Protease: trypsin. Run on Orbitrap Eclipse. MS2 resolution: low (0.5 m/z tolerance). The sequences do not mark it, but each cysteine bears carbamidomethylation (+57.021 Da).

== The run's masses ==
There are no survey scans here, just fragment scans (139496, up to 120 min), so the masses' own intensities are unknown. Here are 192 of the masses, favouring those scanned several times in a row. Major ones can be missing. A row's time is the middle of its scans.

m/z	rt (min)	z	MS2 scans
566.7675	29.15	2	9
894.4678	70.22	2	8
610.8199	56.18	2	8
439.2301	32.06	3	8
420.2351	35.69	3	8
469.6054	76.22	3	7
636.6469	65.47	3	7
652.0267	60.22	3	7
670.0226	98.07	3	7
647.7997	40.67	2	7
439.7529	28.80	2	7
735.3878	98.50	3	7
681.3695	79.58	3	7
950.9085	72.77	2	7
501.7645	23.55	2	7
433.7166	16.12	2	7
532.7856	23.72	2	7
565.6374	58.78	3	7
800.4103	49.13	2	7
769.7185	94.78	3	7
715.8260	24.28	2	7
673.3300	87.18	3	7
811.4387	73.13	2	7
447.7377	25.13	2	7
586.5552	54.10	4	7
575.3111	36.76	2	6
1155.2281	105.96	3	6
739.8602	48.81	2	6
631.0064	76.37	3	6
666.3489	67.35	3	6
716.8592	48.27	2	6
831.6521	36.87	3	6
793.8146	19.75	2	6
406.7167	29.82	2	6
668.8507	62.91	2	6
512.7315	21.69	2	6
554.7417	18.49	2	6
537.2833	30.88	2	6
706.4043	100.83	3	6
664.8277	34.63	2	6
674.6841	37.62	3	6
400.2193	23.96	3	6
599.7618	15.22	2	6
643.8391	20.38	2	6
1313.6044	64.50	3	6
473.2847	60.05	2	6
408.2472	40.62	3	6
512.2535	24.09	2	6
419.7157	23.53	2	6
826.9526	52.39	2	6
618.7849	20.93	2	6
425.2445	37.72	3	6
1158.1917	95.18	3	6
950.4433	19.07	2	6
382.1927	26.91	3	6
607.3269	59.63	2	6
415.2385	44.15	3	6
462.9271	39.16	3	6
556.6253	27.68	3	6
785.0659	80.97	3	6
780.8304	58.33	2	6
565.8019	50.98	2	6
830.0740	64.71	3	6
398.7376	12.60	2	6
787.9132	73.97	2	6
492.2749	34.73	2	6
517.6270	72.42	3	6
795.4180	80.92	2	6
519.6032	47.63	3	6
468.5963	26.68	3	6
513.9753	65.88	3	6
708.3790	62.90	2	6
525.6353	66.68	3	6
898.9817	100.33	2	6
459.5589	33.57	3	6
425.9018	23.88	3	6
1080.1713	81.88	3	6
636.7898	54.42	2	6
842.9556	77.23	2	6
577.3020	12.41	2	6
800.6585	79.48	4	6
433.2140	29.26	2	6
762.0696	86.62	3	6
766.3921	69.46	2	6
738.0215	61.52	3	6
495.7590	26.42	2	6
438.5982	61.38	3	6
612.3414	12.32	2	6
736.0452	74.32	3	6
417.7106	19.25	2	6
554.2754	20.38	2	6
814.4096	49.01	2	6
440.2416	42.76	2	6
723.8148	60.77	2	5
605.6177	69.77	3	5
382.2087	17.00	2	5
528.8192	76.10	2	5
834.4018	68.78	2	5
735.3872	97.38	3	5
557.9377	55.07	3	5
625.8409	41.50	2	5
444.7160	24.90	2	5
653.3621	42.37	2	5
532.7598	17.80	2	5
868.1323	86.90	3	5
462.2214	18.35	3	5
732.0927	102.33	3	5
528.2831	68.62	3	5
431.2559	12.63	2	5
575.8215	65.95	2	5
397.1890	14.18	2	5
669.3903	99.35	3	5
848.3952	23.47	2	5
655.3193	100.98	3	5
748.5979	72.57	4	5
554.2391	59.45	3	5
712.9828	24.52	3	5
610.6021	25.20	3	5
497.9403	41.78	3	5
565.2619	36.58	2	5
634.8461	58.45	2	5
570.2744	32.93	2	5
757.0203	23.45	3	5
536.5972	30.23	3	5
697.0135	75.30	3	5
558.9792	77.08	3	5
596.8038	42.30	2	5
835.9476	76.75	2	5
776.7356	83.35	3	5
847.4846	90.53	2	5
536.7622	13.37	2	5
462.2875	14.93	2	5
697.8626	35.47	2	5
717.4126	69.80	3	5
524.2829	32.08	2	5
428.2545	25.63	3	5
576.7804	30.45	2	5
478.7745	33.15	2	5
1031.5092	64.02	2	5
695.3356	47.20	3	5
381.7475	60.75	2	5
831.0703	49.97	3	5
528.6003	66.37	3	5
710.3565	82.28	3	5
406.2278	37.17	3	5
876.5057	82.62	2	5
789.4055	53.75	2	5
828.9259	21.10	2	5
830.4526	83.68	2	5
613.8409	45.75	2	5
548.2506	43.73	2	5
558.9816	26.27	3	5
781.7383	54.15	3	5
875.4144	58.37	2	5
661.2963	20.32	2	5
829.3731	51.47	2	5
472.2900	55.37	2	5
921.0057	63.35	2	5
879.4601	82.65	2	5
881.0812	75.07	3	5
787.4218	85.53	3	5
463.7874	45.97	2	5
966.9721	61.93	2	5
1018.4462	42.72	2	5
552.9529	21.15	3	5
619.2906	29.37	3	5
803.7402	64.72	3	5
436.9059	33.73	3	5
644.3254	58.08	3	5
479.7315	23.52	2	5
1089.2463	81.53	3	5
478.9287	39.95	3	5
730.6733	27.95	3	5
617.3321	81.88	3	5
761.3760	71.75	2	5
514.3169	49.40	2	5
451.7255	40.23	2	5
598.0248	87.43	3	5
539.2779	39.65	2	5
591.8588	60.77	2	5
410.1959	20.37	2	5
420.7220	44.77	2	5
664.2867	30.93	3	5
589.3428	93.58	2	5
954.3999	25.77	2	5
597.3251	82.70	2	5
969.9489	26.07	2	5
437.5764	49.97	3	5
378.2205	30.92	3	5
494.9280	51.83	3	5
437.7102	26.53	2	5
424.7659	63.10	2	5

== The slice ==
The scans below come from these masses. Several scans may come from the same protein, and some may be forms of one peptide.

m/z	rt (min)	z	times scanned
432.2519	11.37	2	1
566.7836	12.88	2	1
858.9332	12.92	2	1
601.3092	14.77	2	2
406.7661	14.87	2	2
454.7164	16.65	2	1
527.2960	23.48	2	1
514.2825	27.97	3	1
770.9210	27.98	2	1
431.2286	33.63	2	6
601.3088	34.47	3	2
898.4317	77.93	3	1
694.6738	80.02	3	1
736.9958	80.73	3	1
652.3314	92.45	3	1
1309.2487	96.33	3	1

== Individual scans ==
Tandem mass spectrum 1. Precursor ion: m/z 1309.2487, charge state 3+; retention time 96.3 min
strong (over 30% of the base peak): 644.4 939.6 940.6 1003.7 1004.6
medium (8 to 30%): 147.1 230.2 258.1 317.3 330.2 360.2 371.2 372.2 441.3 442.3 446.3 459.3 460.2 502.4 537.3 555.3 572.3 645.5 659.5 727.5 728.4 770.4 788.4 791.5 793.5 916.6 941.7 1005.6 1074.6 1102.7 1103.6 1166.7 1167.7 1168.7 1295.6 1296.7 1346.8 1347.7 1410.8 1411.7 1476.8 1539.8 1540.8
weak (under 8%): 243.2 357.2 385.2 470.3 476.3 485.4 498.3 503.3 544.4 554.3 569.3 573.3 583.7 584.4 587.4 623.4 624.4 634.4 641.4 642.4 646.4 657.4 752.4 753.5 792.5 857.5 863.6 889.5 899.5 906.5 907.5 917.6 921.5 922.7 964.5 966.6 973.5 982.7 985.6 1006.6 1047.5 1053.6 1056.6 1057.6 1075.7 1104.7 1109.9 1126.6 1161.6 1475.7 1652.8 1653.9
Peaks accounted for: 147.1 (y1 +K) | 317.3 (y3 +GI) | 446.3 (y4 +E) | 644.4 (y6 +PT) | 791.5 (y7 +M[Oxidation]) | 906.5 (y8 +D) | 1003.7 (y9 +P) | 502.4 (y9²⁺) | 1166.7 (y10 +Y) | 1295.6 (y11 +E) | 1410.8 (y12 +D) | 1539.8 (y13 +E) | 1652.8 (y14 +L) | 964.5 (y16²⁺ +QF) | 330.2 (b3 +SNQ) | 459.3 (b4 +E) | 230.2 (b4²⁺) | 572.3 (b5 +L) | 659.5 (b6 +S) | 788.4 (b7 +E) | 916.6 (b8 +Q) | 973.5 (b9 +G) | 1074.6 (b10 +T) | 1161.6 (b11 +S) | 889.5 (y8-NH3) | 985.6 (y9-H2O) | 441.3 (b4-H2O) | 442.3 (b4-NH3) | 554.3 (b5-H2O) | 555.3 (b5-NH3) | 641.4 (b6-H2O) | 642.4 (b6-NH3) | 899.5 (b8-NH3) | 1056.6 (b10-H2O) | 544.4 (a5) | 770.4 (b7-H2O or y13²⁺) | 460.2 (b4 iso1) | 573.3 (b5 iso1) | 645.5 (y6 iso1) | 792.5 (y7 iso1) | 1004.6 (y9 iso1) | 1075.7 (b10 iso1) | 1167.7 (y10 iso1) | 1296.7 (y11 iso1) | 1411.7 (y12 iso1) | 1540.8 (y13 iso1) | 1653.9 (y14 iso1)
Best hit: SNQELSEQGTSFSQTCLTQFLEDEYPDM[Oxidation]PTEGIK
Confidence: 99%
Lower-ranked matches: none close

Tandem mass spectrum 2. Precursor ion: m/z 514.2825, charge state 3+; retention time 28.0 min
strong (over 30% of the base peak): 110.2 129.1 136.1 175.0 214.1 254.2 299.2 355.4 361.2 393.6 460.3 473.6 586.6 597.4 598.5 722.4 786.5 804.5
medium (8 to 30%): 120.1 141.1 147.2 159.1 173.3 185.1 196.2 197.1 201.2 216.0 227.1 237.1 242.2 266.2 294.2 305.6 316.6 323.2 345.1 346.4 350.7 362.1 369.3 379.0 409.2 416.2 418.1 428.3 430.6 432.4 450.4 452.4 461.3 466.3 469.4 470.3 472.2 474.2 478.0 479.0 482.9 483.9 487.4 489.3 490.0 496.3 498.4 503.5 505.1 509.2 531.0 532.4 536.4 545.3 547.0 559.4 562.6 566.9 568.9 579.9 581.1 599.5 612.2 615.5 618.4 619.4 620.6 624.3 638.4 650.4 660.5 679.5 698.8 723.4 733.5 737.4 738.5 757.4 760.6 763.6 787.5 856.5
Peaks accounted for: 147.2 (y1 +K) | 361.2 (y3 +TL) | 474.2 (y4 +L) | 618.4 (y6 +SG) | 733.5 (y7 +D) | 804.5 (y8 +A) | 452.4 (y9²⁺ +V) | 266.2 (b2 +KH) | 466.3 (b4 +IS) | 737.4 (b7 +DGV) | 369.3 (b7²⁺) | 129.1 (y1-H2O) | 638.4 (b6 or y13²⁺) | 110.2 (Imm-H) | 738.5 (b7 iso1)
Best hit: KHISDGVADSGLTLK
Confidence: 99%
Lower-ranked matches: none close

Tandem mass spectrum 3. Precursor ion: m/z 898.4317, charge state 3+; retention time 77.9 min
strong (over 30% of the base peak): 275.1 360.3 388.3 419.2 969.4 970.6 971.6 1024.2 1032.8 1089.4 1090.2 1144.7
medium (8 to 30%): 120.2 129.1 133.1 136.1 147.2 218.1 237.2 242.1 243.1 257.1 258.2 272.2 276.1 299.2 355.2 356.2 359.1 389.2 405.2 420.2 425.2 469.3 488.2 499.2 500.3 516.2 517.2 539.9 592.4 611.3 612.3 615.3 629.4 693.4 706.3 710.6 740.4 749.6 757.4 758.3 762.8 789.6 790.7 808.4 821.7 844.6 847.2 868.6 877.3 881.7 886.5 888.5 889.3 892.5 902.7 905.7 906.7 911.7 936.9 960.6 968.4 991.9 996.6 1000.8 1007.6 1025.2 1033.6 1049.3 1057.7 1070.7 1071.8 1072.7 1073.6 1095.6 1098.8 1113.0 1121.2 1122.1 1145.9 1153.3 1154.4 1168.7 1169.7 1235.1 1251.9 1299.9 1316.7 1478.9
Peaks accounted for: 147.2 (y1 +K) | 388.3 (y3 +IQ) | 592.4 (y5 +GF) | 868.6 (y7 +FE) | 996.6 (y8 +K) | 1168.7 (y10 +AT) | 1478.9 (y12 +YM[Oxidation]) | 847.2 (y14²⁺ +DV) | 911.7 (y15²⁺ +E) | 968.4 (y16²⁺ +N) | 1032.8 (y17²⁺ +Q) | 1089.4 (y18²⁺ +L) | 218.1 (b2 +CG) | 516.2 (b5 +GLQ) | 629.4 (b6 +L) | 757.4 (b7 +Q) | 762.8 (b13²⁺) | 499.2 (b5-NH3) | 612.3 (b6-NH3) | 133.1 (a1) | 257.1 (b3-H2O or y2-H2O) | 275.1 (b3 or y2) | 789.6 (y13²⁺ or b14-H2O²⁺) | 1153.3 (y19²⁺ or b20²⁺) | 120.2 (Imm-F) | 136.1 (Imm-Y) | 389.2 (y3 iso1) | 517.2 (b5 iso1) | 1169.7 (y10 iso1)
Best hit: CGGLQLQNEDVYM[Oxidation]ATKFEGFIQK selected as M+1
Confidence: 99%
Lower-ranked matches: none close

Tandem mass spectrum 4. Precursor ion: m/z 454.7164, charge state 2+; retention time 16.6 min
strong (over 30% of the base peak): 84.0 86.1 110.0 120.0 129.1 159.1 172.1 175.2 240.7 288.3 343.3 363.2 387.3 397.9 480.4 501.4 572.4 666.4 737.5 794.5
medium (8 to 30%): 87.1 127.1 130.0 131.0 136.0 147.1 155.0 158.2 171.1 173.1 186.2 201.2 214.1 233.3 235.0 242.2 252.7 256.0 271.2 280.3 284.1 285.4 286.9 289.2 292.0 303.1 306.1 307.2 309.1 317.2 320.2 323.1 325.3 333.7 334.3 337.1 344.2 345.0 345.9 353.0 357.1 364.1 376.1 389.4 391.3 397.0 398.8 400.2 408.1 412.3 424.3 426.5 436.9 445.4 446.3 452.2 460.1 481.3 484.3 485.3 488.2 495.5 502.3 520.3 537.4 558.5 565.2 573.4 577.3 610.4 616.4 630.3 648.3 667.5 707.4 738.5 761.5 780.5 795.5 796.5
Peaks accounted for: 175.2 (y1 +R) | 565.2 (y4 +QM[Oxidation]D) | 666.4 (y5 +T) | 780.5 (y6 +N) | 667.5 (y5 iso1)
Best hit: KNTQM[Oxidation]DR
Confidence: 65%
Lower-ranked matches: none close

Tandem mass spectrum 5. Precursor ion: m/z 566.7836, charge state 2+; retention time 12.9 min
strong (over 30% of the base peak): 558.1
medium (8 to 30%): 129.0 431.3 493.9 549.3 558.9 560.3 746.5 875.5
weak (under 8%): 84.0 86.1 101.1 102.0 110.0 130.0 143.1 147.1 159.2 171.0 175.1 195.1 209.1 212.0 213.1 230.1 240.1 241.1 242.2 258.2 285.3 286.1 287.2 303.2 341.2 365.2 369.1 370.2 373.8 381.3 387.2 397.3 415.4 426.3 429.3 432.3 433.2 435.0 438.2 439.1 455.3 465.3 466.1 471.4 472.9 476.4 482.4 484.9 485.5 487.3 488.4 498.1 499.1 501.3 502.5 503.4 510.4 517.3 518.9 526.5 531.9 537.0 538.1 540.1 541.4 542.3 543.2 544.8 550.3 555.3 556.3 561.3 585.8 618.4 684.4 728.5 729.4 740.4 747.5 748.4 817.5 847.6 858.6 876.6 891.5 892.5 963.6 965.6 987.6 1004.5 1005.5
Peaks accounted for: 175.1 (y1 +R) | 502.5 (y4 +KKA) | 746.5 (y6 +DE) | 875.5 (y7 +E) | 143.1 (b2 +AA) | 258.2 (b3 +D) | 387.2 (b4 +E) | 729.4 (y6-NH3) | 240.1 (b3-H2O) | 369.1 (b4-H2O) | 230.1 (a3) | 558.1 (precursor-H2O²⁺) | 503.4 (y4 iso1) | 747.5 (y6 iso1) | 876.6 (y7 iso1)
Best hit: AADEDEKKAR
Confidence: 60%
Lower-ranked matches: RTENEEQVK (10%)

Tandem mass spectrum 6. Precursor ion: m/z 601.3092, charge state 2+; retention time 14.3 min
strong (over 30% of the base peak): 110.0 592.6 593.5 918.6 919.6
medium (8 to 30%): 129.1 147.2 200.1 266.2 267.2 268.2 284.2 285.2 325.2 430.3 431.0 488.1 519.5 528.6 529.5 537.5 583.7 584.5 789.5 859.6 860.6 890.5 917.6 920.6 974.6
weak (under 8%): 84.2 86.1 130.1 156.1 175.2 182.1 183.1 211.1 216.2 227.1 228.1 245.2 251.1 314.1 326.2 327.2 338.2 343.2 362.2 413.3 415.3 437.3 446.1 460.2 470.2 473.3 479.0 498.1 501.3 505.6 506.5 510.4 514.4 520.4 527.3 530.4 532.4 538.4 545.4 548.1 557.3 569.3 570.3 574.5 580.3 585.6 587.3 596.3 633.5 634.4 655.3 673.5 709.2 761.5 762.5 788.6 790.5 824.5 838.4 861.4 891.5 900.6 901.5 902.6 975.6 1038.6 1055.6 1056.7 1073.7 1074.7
Peaks accounted for: 147.2 (y1 +K) | 284.2 (y2 +H) | 413.3 (y3 +E) | 673.5 (y5 +PY) | 917.6 (y7 +PF) | 537.5 (y8²⁺ +R) | 285.2 (b2 +QR) | 789.5 (b6) | 918.6 (b7 +E) | 129.1 (y1-H2O) | 266.2 (y2-H2O) | 268.2 (b2-NH3) | 901.5 (b7-NH3) | 1038.6 (b8-NH3) | 501.3 (a4) | 761.5 (a6) | 890.5 (a7) | 528.6 (b8²⁺ or y8-H2O²⁺) | 592.6 (precursor-H2O²⁺) | 110.0 (Imm-H) | 790.5 (b6 iso1) | 902.6 (b7-NH3 iso1) | 919.6 (b7 iso1)
Best hit: QRPFPYEHK
Confidence: 99%
Lower-ranked matches: none close

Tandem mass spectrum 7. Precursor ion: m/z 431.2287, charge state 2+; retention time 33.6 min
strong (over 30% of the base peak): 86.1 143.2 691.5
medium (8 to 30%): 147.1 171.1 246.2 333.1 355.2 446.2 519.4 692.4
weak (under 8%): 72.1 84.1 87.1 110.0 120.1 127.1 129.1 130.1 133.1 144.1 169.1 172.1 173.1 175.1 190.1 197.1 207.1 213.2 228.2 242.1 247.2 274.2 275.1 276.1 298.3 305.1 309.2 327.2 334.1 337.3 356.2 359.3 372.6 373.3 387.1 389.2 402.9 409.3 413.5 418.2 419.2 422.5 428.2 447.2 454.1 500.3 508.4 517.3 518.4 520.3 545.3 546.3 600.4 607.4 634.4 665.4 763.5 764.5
Peaks accounted for: 147.1 (y1 +K) | 246.2 (y2 +V) | 359.3 (y3 +L) | 519.4 (y4 +C) | 634.4 (y5 +D) | 691.5 (y6 +G) | 402.9 (y7²⁺ +L) | 171.1 (b2 +GL) | 129.1 (y1-H2O) | 130.1 (y1-NH3) | 143.2 (a2) | 72.1 (Imm-V) | 86.1 (Imm-L/I) | 520.3 (y4 iso1) | 692.4 (y6 iso1)
Best hit: GLGDCLVK
Confidence: 98%
Lower-ranked matches: none close

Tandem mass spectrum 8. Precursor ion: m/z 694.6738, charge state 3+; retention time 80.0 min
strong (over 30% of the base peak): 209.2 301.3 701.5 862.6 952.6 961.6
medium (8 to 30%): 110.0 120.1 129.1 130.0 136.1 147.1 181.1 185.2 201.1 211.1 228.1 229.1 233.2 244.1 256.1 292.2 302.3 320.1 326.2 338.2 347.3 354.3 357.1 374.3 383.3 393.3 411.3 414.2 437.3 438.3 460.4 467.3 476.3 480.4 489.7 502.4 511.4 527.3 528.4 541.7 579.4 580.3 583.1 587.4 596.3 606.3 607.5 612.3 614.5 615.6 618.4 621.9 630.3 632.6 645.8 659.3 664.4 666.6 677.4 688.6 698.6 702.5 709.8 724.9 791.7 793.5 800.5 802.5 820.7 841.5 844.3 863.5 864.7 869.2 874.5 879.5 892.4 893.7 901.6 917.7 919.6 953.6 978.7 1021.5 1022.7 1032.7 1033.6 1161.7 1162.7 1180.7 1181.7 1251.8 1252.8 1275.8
Peaks accounted for: 301.3 (y3 +PGK) | 614.5 (y6 +SLL) | 701.5 (y7 +S) | 800.5 (y8 +V) | 901.6 (y9 +T) | 664.4 (b6) | 892.4 (b8 +EV) | 1021.5 (b9 +E) | 511.4 (b9²⁺) | 211.1 (b2-H2O) | 874.5 (b8-H2O) | 136.1 (Imm-Y) | 702.5 (y7 iso1)
Best hit: EVYQGSEVECTVSSLLPGK
Confidence: 99%
Lower-ranked matches: none close

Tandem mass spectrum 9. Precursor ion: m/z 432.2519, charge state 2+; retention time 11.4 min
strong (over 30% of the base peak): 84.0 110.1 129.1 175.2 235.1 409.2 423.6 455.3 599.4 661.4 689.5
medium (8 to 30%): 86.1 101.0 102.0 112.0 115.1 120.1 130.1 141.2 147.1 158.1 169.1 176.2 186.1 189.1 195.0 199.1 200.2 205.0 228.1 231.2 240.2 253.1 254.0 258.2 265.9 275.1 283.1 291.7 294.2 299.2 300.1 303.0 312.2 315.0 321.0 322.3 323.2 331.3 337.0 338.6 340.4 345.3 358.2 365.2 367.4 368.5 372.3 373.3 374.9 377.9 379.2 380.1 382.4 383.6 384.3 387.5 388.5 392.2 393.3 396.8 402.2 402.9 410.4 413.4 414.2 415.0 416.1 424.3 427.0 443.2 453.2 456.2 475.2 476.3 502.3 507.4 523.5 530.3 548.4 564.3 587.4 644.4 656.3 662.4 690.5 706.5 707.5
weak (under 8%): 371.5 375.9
Peaks accounted for: 175.2 (y1 +R) | 312.2 (y2 +H) | 409.2 (y3 +P) | 186.1 (b2 +AN) | 299.2 (b3 +L) | 455.3 (b4 +R) | 689.5 (b6 +PH) | 294.2 (y2-H2O) | 169.1 (b2-NH3) | 158.1 (a2 or y1-NH3) | 661.4 (y5-NH3 or a6) | 423.6 (precursor-H2O²⁺) | 86.1 (Imm-L/I) | 110.1 (Imm-H) | 410.4 (y3 iso1) | 456.2 (b4 iso1) | 690.5 (b6 iso1)
Best hit: ANLRPHR
Confidence: 95%
Lower-ranked matches: none close

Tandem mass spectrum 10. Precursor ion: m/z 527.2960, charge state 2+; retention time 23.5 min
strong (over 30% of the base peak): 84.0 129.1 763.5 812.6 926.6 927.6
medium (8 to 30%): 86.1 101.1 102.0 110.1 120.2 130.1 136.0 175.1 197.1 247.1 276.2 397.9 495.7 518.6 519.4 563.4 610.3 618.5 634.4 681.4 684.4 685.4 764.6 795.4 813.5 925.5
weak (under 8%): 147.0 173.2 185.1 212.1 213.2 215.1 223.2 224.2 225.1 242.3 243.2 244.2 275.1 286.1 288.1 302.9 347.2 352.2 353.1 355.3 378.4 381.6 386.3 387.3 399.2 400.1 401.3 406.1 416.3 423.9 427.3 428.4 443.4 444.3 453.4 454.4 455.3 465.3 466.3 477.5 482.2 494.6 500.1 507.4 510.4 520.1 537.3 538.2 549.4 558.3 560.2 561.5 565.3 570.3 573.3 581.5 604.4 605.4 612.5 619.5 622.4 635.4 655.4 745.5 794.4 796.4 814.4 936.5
Peaks accounted for: 175.1 (y1 +R) | 466.3 (y4 +AGY) | 537.3 (y5 +A) | 684.4 (y6 +F) | 812.6 (y7 +Q) | 925.5 (y8 +L) | 242.3 (b2 +KL) | 795.4 (y7-NH3) | 225.1 (b2-NH3) | 352.2 (b3-H2O) | 570.3 (b5-H2O) | 101.1 (a1) | 518.6 (precursor-H2O²⁺) | 86.1 (Imm-L/I) | 120.2 (Imm-F) | 136.0 (Imm-Y) | 685.4 (y6 iso1) | 796.4 (y7-NH3 iso1) | 813.5 (y7 iso1)
Best hit: KLQFAAGYR
Confidence: 98%
Lower-ranked matches: none close

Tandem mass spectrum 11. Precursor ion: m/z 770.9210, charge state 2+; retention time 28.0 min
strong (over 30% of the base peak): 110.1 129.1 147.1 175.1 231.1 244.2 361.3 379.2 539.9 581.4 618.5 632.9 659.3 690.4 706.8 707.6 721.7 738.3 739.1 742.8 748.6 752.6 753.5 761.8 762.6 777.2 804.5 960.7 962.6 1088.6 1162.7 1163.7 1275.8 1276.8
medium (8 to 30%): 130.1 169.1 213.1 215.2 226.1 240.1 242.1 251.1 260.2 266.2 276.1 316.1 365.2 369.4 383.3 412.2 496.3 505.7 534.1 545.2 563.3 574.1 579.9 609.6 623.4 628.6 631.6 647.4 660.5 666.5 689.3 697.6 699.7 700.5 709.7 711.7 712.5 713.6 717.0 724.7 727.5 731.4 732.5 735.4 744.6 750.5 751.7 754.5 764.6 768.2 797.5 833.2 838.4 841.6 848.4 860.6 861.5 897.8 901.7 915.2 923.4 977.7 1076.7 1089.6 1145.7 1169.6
The same neutral mass as scan 2, in a different charge state and at about the same time. The peaks in common include that scan's b2, y1, y3, y6 and y8.
Peaks accounted for: 147.1 (y1 +K) | 260.2 (y2 +L) | 361.3 (y3 +T) | 618.5 (y6 +SGL) | 804.5 (y8 +AD) | 960.7 (y10 +GV) | 1162.7 (y12 +SD) | 1275.8 (y13 +I) | 266.2 (b2 +KH) | 379.2 (b3 +I) | 581.4 (b5 +SD) | 923.4 (b9) | 129.1 (y1-H2O) | 1145.7 (y12-NH3) | 761.8 (precursor-H2O²⁺) | 110.1 (Imm-H) | 1163.7 (y12 iso1) | 1276.8 (y13 iso1)
Best hit: KHISDGVADSGLTLK
Confidence: 99%
Lower-ranked matches: none close

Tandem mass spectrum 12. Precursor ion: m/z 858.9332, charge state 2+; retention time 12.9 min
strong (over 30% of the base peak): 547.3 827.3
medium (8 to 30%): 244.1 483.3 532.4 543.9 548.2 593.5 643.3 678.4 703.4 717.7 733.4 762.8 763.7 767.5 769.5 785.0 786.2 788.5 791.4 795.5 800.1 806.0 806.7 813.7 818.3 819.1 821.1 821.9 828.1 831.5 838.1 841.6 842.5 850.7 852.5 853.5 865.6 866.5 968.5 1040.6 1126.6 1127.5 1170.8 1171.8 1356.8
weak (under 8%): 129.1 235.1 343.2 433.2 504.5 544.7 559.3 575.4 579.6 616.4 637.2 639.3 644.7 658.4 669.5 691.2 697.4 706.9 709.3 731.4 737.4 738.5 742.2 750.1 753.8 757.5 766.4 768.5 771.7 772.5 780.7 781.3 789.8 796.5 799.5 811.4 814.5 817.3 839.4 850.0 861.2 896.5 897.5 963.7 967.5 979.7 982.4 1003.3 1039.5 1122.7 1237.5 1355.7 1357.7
Peaks accounted for: 433.2 (y5) | 532.4 (y6 +V) | 865.6 (y9 +PHV) | 1170.8 (y12 +PAH) | 547.3 (b4) | 852.5 (b7 +PAH) | 543.9 (b9²⁺ +PH) | 593.5 (b10²⁺ +V) | 1355.7 (b12 +VA) | 678.4 (b12²⁺) | 129.1 (y1-H2O) | 244.1 (y3-NH3) | 697.4 (b6-H2O) | 616.4 (a5) | 850.0 (precursor-H2O²⁺) | 548.2 (b4 iso1) | 853.5 (b7 iso1) | 1171.8 (y12 iso1)
Best hit: M[Oxidation]RQDPAHPHVVATGGK
Confidence: 99%
Lower-ranked matches: none close

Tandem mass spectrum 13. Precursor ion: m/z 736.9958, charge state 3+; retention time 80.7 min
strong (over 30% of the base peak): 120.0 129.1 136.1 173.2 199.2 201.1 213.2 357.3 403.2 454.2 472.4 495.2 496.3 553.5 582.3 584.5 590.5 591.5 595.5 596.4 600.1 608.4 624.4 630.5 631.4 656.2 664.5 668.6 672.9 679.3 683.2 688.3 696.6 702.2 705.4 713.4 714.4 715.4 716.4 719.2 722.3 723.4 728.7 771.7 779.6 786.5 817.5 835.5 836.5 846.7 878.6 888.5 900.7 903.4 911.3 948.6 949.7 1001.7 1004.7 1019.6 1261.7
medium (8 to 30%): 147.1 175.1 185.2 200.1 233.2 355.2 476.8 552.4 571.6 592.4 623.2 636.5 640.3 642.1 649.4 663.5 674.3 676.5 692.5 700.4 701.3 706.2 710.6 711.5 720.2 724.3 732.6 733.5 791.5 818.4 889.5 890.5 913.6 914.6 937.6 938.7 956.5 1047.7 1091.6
Peaks accounted for: 175.1 (y1 +R) | 608.4 (y4 +LCC) | 722.3 (y5 +N) | 835.5 (y6 +I) | 948.6 (y7 +L) | 1019.6 (y8 +A) | 656.2 (y11²⁺ +GYA) | 642.1 (b5) | 956.5 (b9) | 1261.7 (b12 +YAA) | 688.3 (b13²⁺ +L) | 495.2 (y3 or b4) | 136.1 (Imm-Y) | 723.4 (y5 iso1) | 836.5 (y6 iso1)
Best hit: YESDM[Oxidation]VTGGYAALINLCCR
Confidence: 99%
Lower-ranked matches: none close

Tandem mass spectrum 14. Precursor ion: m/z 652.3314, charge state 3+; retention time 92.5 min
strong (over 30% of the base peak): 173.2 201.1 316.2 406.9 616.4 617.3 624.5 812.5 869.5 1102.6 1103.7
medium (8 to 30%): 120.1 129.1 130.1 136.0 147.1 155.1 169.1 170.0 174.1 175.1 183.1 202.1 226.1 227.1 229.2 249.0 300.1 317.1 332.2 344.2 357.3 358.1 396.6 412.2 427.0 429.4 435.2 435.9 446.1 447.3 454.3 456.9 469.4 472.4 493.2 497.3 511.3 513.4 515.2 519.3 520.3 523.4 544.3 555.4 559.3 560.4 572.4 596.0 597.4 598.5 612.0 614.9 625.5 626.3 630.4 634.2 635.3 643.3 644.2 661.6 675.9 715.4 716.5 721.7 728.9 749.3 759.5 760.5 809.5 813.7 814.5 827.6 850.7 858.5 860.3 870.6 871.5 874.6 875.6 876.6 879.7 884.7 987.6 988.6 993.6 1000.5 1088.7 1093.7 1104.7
Peaks accounted for: 472.4 (y4) | 559.3 (y5 +S) | 616.4 (y6 +G) | 812.5 (y8 +PV) | 406.9 (y8²⁺) | 869.5 (y9 +G) | 412.2 (b3 +TM[Oxidation]Y) | 511.3 (b4 +V) | 624.5 (b5 +L) | 572.4 (b10²⁺) | 357.3 (y3-H2O) | 454.3 (y4-H2O) | 493.2 (b4-H2O) | 120.1 (Imm-F) | 617.3 (y6 iso1) | 625.5 (b5 iso1) | 813.7 (y8 iso1) | 870.6 (y9 iso1)
Best hit: TM[Oxidation]YVLPFSMGPVGSPLSR
Confidence: 99%
Lower-ranked matches: none close

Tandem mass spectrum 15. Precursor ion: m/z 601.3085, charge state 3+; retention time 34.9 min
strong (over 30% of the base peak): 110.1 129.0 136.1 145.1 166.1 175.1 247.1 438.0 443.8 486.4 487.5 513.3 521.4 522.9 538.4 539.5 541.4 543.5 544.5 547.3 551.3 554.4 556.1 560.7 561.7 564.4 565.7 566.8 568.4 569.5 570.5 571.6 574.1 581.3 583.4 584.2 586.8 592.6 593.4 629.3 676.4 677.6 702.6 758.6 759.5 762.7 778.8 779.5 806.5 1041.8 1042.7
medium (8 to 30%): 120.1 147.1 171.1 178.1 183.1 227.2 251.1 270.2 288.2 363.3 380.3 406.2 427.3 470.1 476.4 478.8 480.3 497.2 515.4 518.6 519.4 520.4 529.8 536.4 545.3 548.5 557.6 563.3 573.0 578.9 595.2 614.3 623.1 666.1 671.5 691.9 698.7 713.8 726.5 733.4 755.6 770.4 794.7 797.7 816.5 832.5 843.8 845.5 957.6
Peaks accounted for: 175.1 (y1 +R) | 288.2 (y2 +I) | 543.5 (y5 +PGT) | 671.5 (y6 +K) | 758.6 (y7 +S) | 1041.8 (y10 +PAD) | 521.4 (y10²⁺) | 629.3 (y12²⁺ +TN) | 778.8 (y15²⁺ +LGE) | 247.1 (b2 +VM[Oxidation]) | 522.9 (b10²⁺) | 557.6 (b11-H2O²⁺)
Best hit: VM[Oxidation]LGETNPADSKPGTIR
Confidence: 35%
Lower-ranked matches: LEEGSLSGGEELGGRRR (25%)

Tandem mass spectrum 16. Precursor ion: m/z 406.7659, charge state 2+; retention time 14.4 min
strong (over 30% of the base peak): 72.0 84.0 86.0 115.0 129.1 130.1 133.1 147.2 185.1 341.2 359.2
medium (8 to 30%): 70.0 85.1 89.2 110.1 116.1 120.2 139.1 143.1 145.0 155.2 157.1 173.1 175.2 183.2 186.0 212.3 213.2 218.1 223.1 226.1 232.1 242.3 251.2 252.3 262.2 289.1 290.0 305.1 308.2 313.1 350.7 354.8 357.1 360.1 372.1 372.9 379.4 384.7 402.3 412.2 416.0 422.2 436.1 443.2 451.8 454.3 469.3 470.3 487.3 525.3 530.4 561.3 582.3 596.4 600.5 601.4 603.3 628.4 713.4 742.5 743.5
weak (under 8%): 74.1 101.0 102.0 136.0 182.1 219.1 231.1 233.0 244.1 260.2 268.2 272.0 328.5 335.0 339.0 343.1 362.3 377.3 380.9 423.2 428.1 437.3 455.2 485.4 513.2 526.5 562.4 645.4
Peaks accounted for: 147.2 (y1 +K) | 262.2 (y2 +D) | 359.2 (y3 +P) | 487.3 (y4 +K) | 600.5 (y5 +L) | 713.4 (y6 +I) | 213.2 (b2 +VI) | 454.3 (b4 +LK) | 129.1 (y1-H2O) | 341.2 (y3-H2O) | 469.3 (y4-H2O) | 470.3 (y4-NH3) | 308.2 (b3-H2O) | 185.1 (a2) | 86.0 (Imm-L/I) | 360.1 (y3 iso1)
Best hit: VILKPDK
Confidence: 95%
Lower-ranked matches: none close

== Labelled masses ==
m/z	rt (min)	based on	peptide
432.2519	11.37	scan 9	ANLRPHR
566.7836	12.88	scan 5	AADEDEKKAR (uncertain)
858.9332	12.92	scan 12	M[Oxidation]RQDPAHPHVVATGGK
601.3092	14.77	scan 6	QRPFPYEHK
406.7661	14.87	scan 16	VILKPDK
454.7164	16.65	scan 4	KNTQM[Oxidation]DR (uncertain)
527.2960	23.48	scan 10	KLQFAAGYR
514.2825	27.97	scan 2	KHISDGVADSGLTLK
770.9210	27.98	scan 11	KHISDGVADSGLTLK
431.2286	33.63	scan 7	GLGDCLVK
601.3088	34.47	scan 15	VM[Oxidation]LGETNPADSKPGTIR (only a guess)
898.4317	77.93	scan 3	CGGLQLQNEDVYM[Oxidation]ATKFEGFIQK selected as M+1
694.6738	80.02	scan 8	EVYQGSEVECTVSSLLPGK
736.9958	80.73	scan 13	YESDM[Oxidation]VTGGYAALINLCCR
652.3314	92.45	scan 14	TM[Oxidation]YVLPFSMGPVGSPLSR
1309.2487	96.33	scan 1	SNQELSEQGTSFSQTCLTQFLEDEYPDM[Oxidation]PTEGIK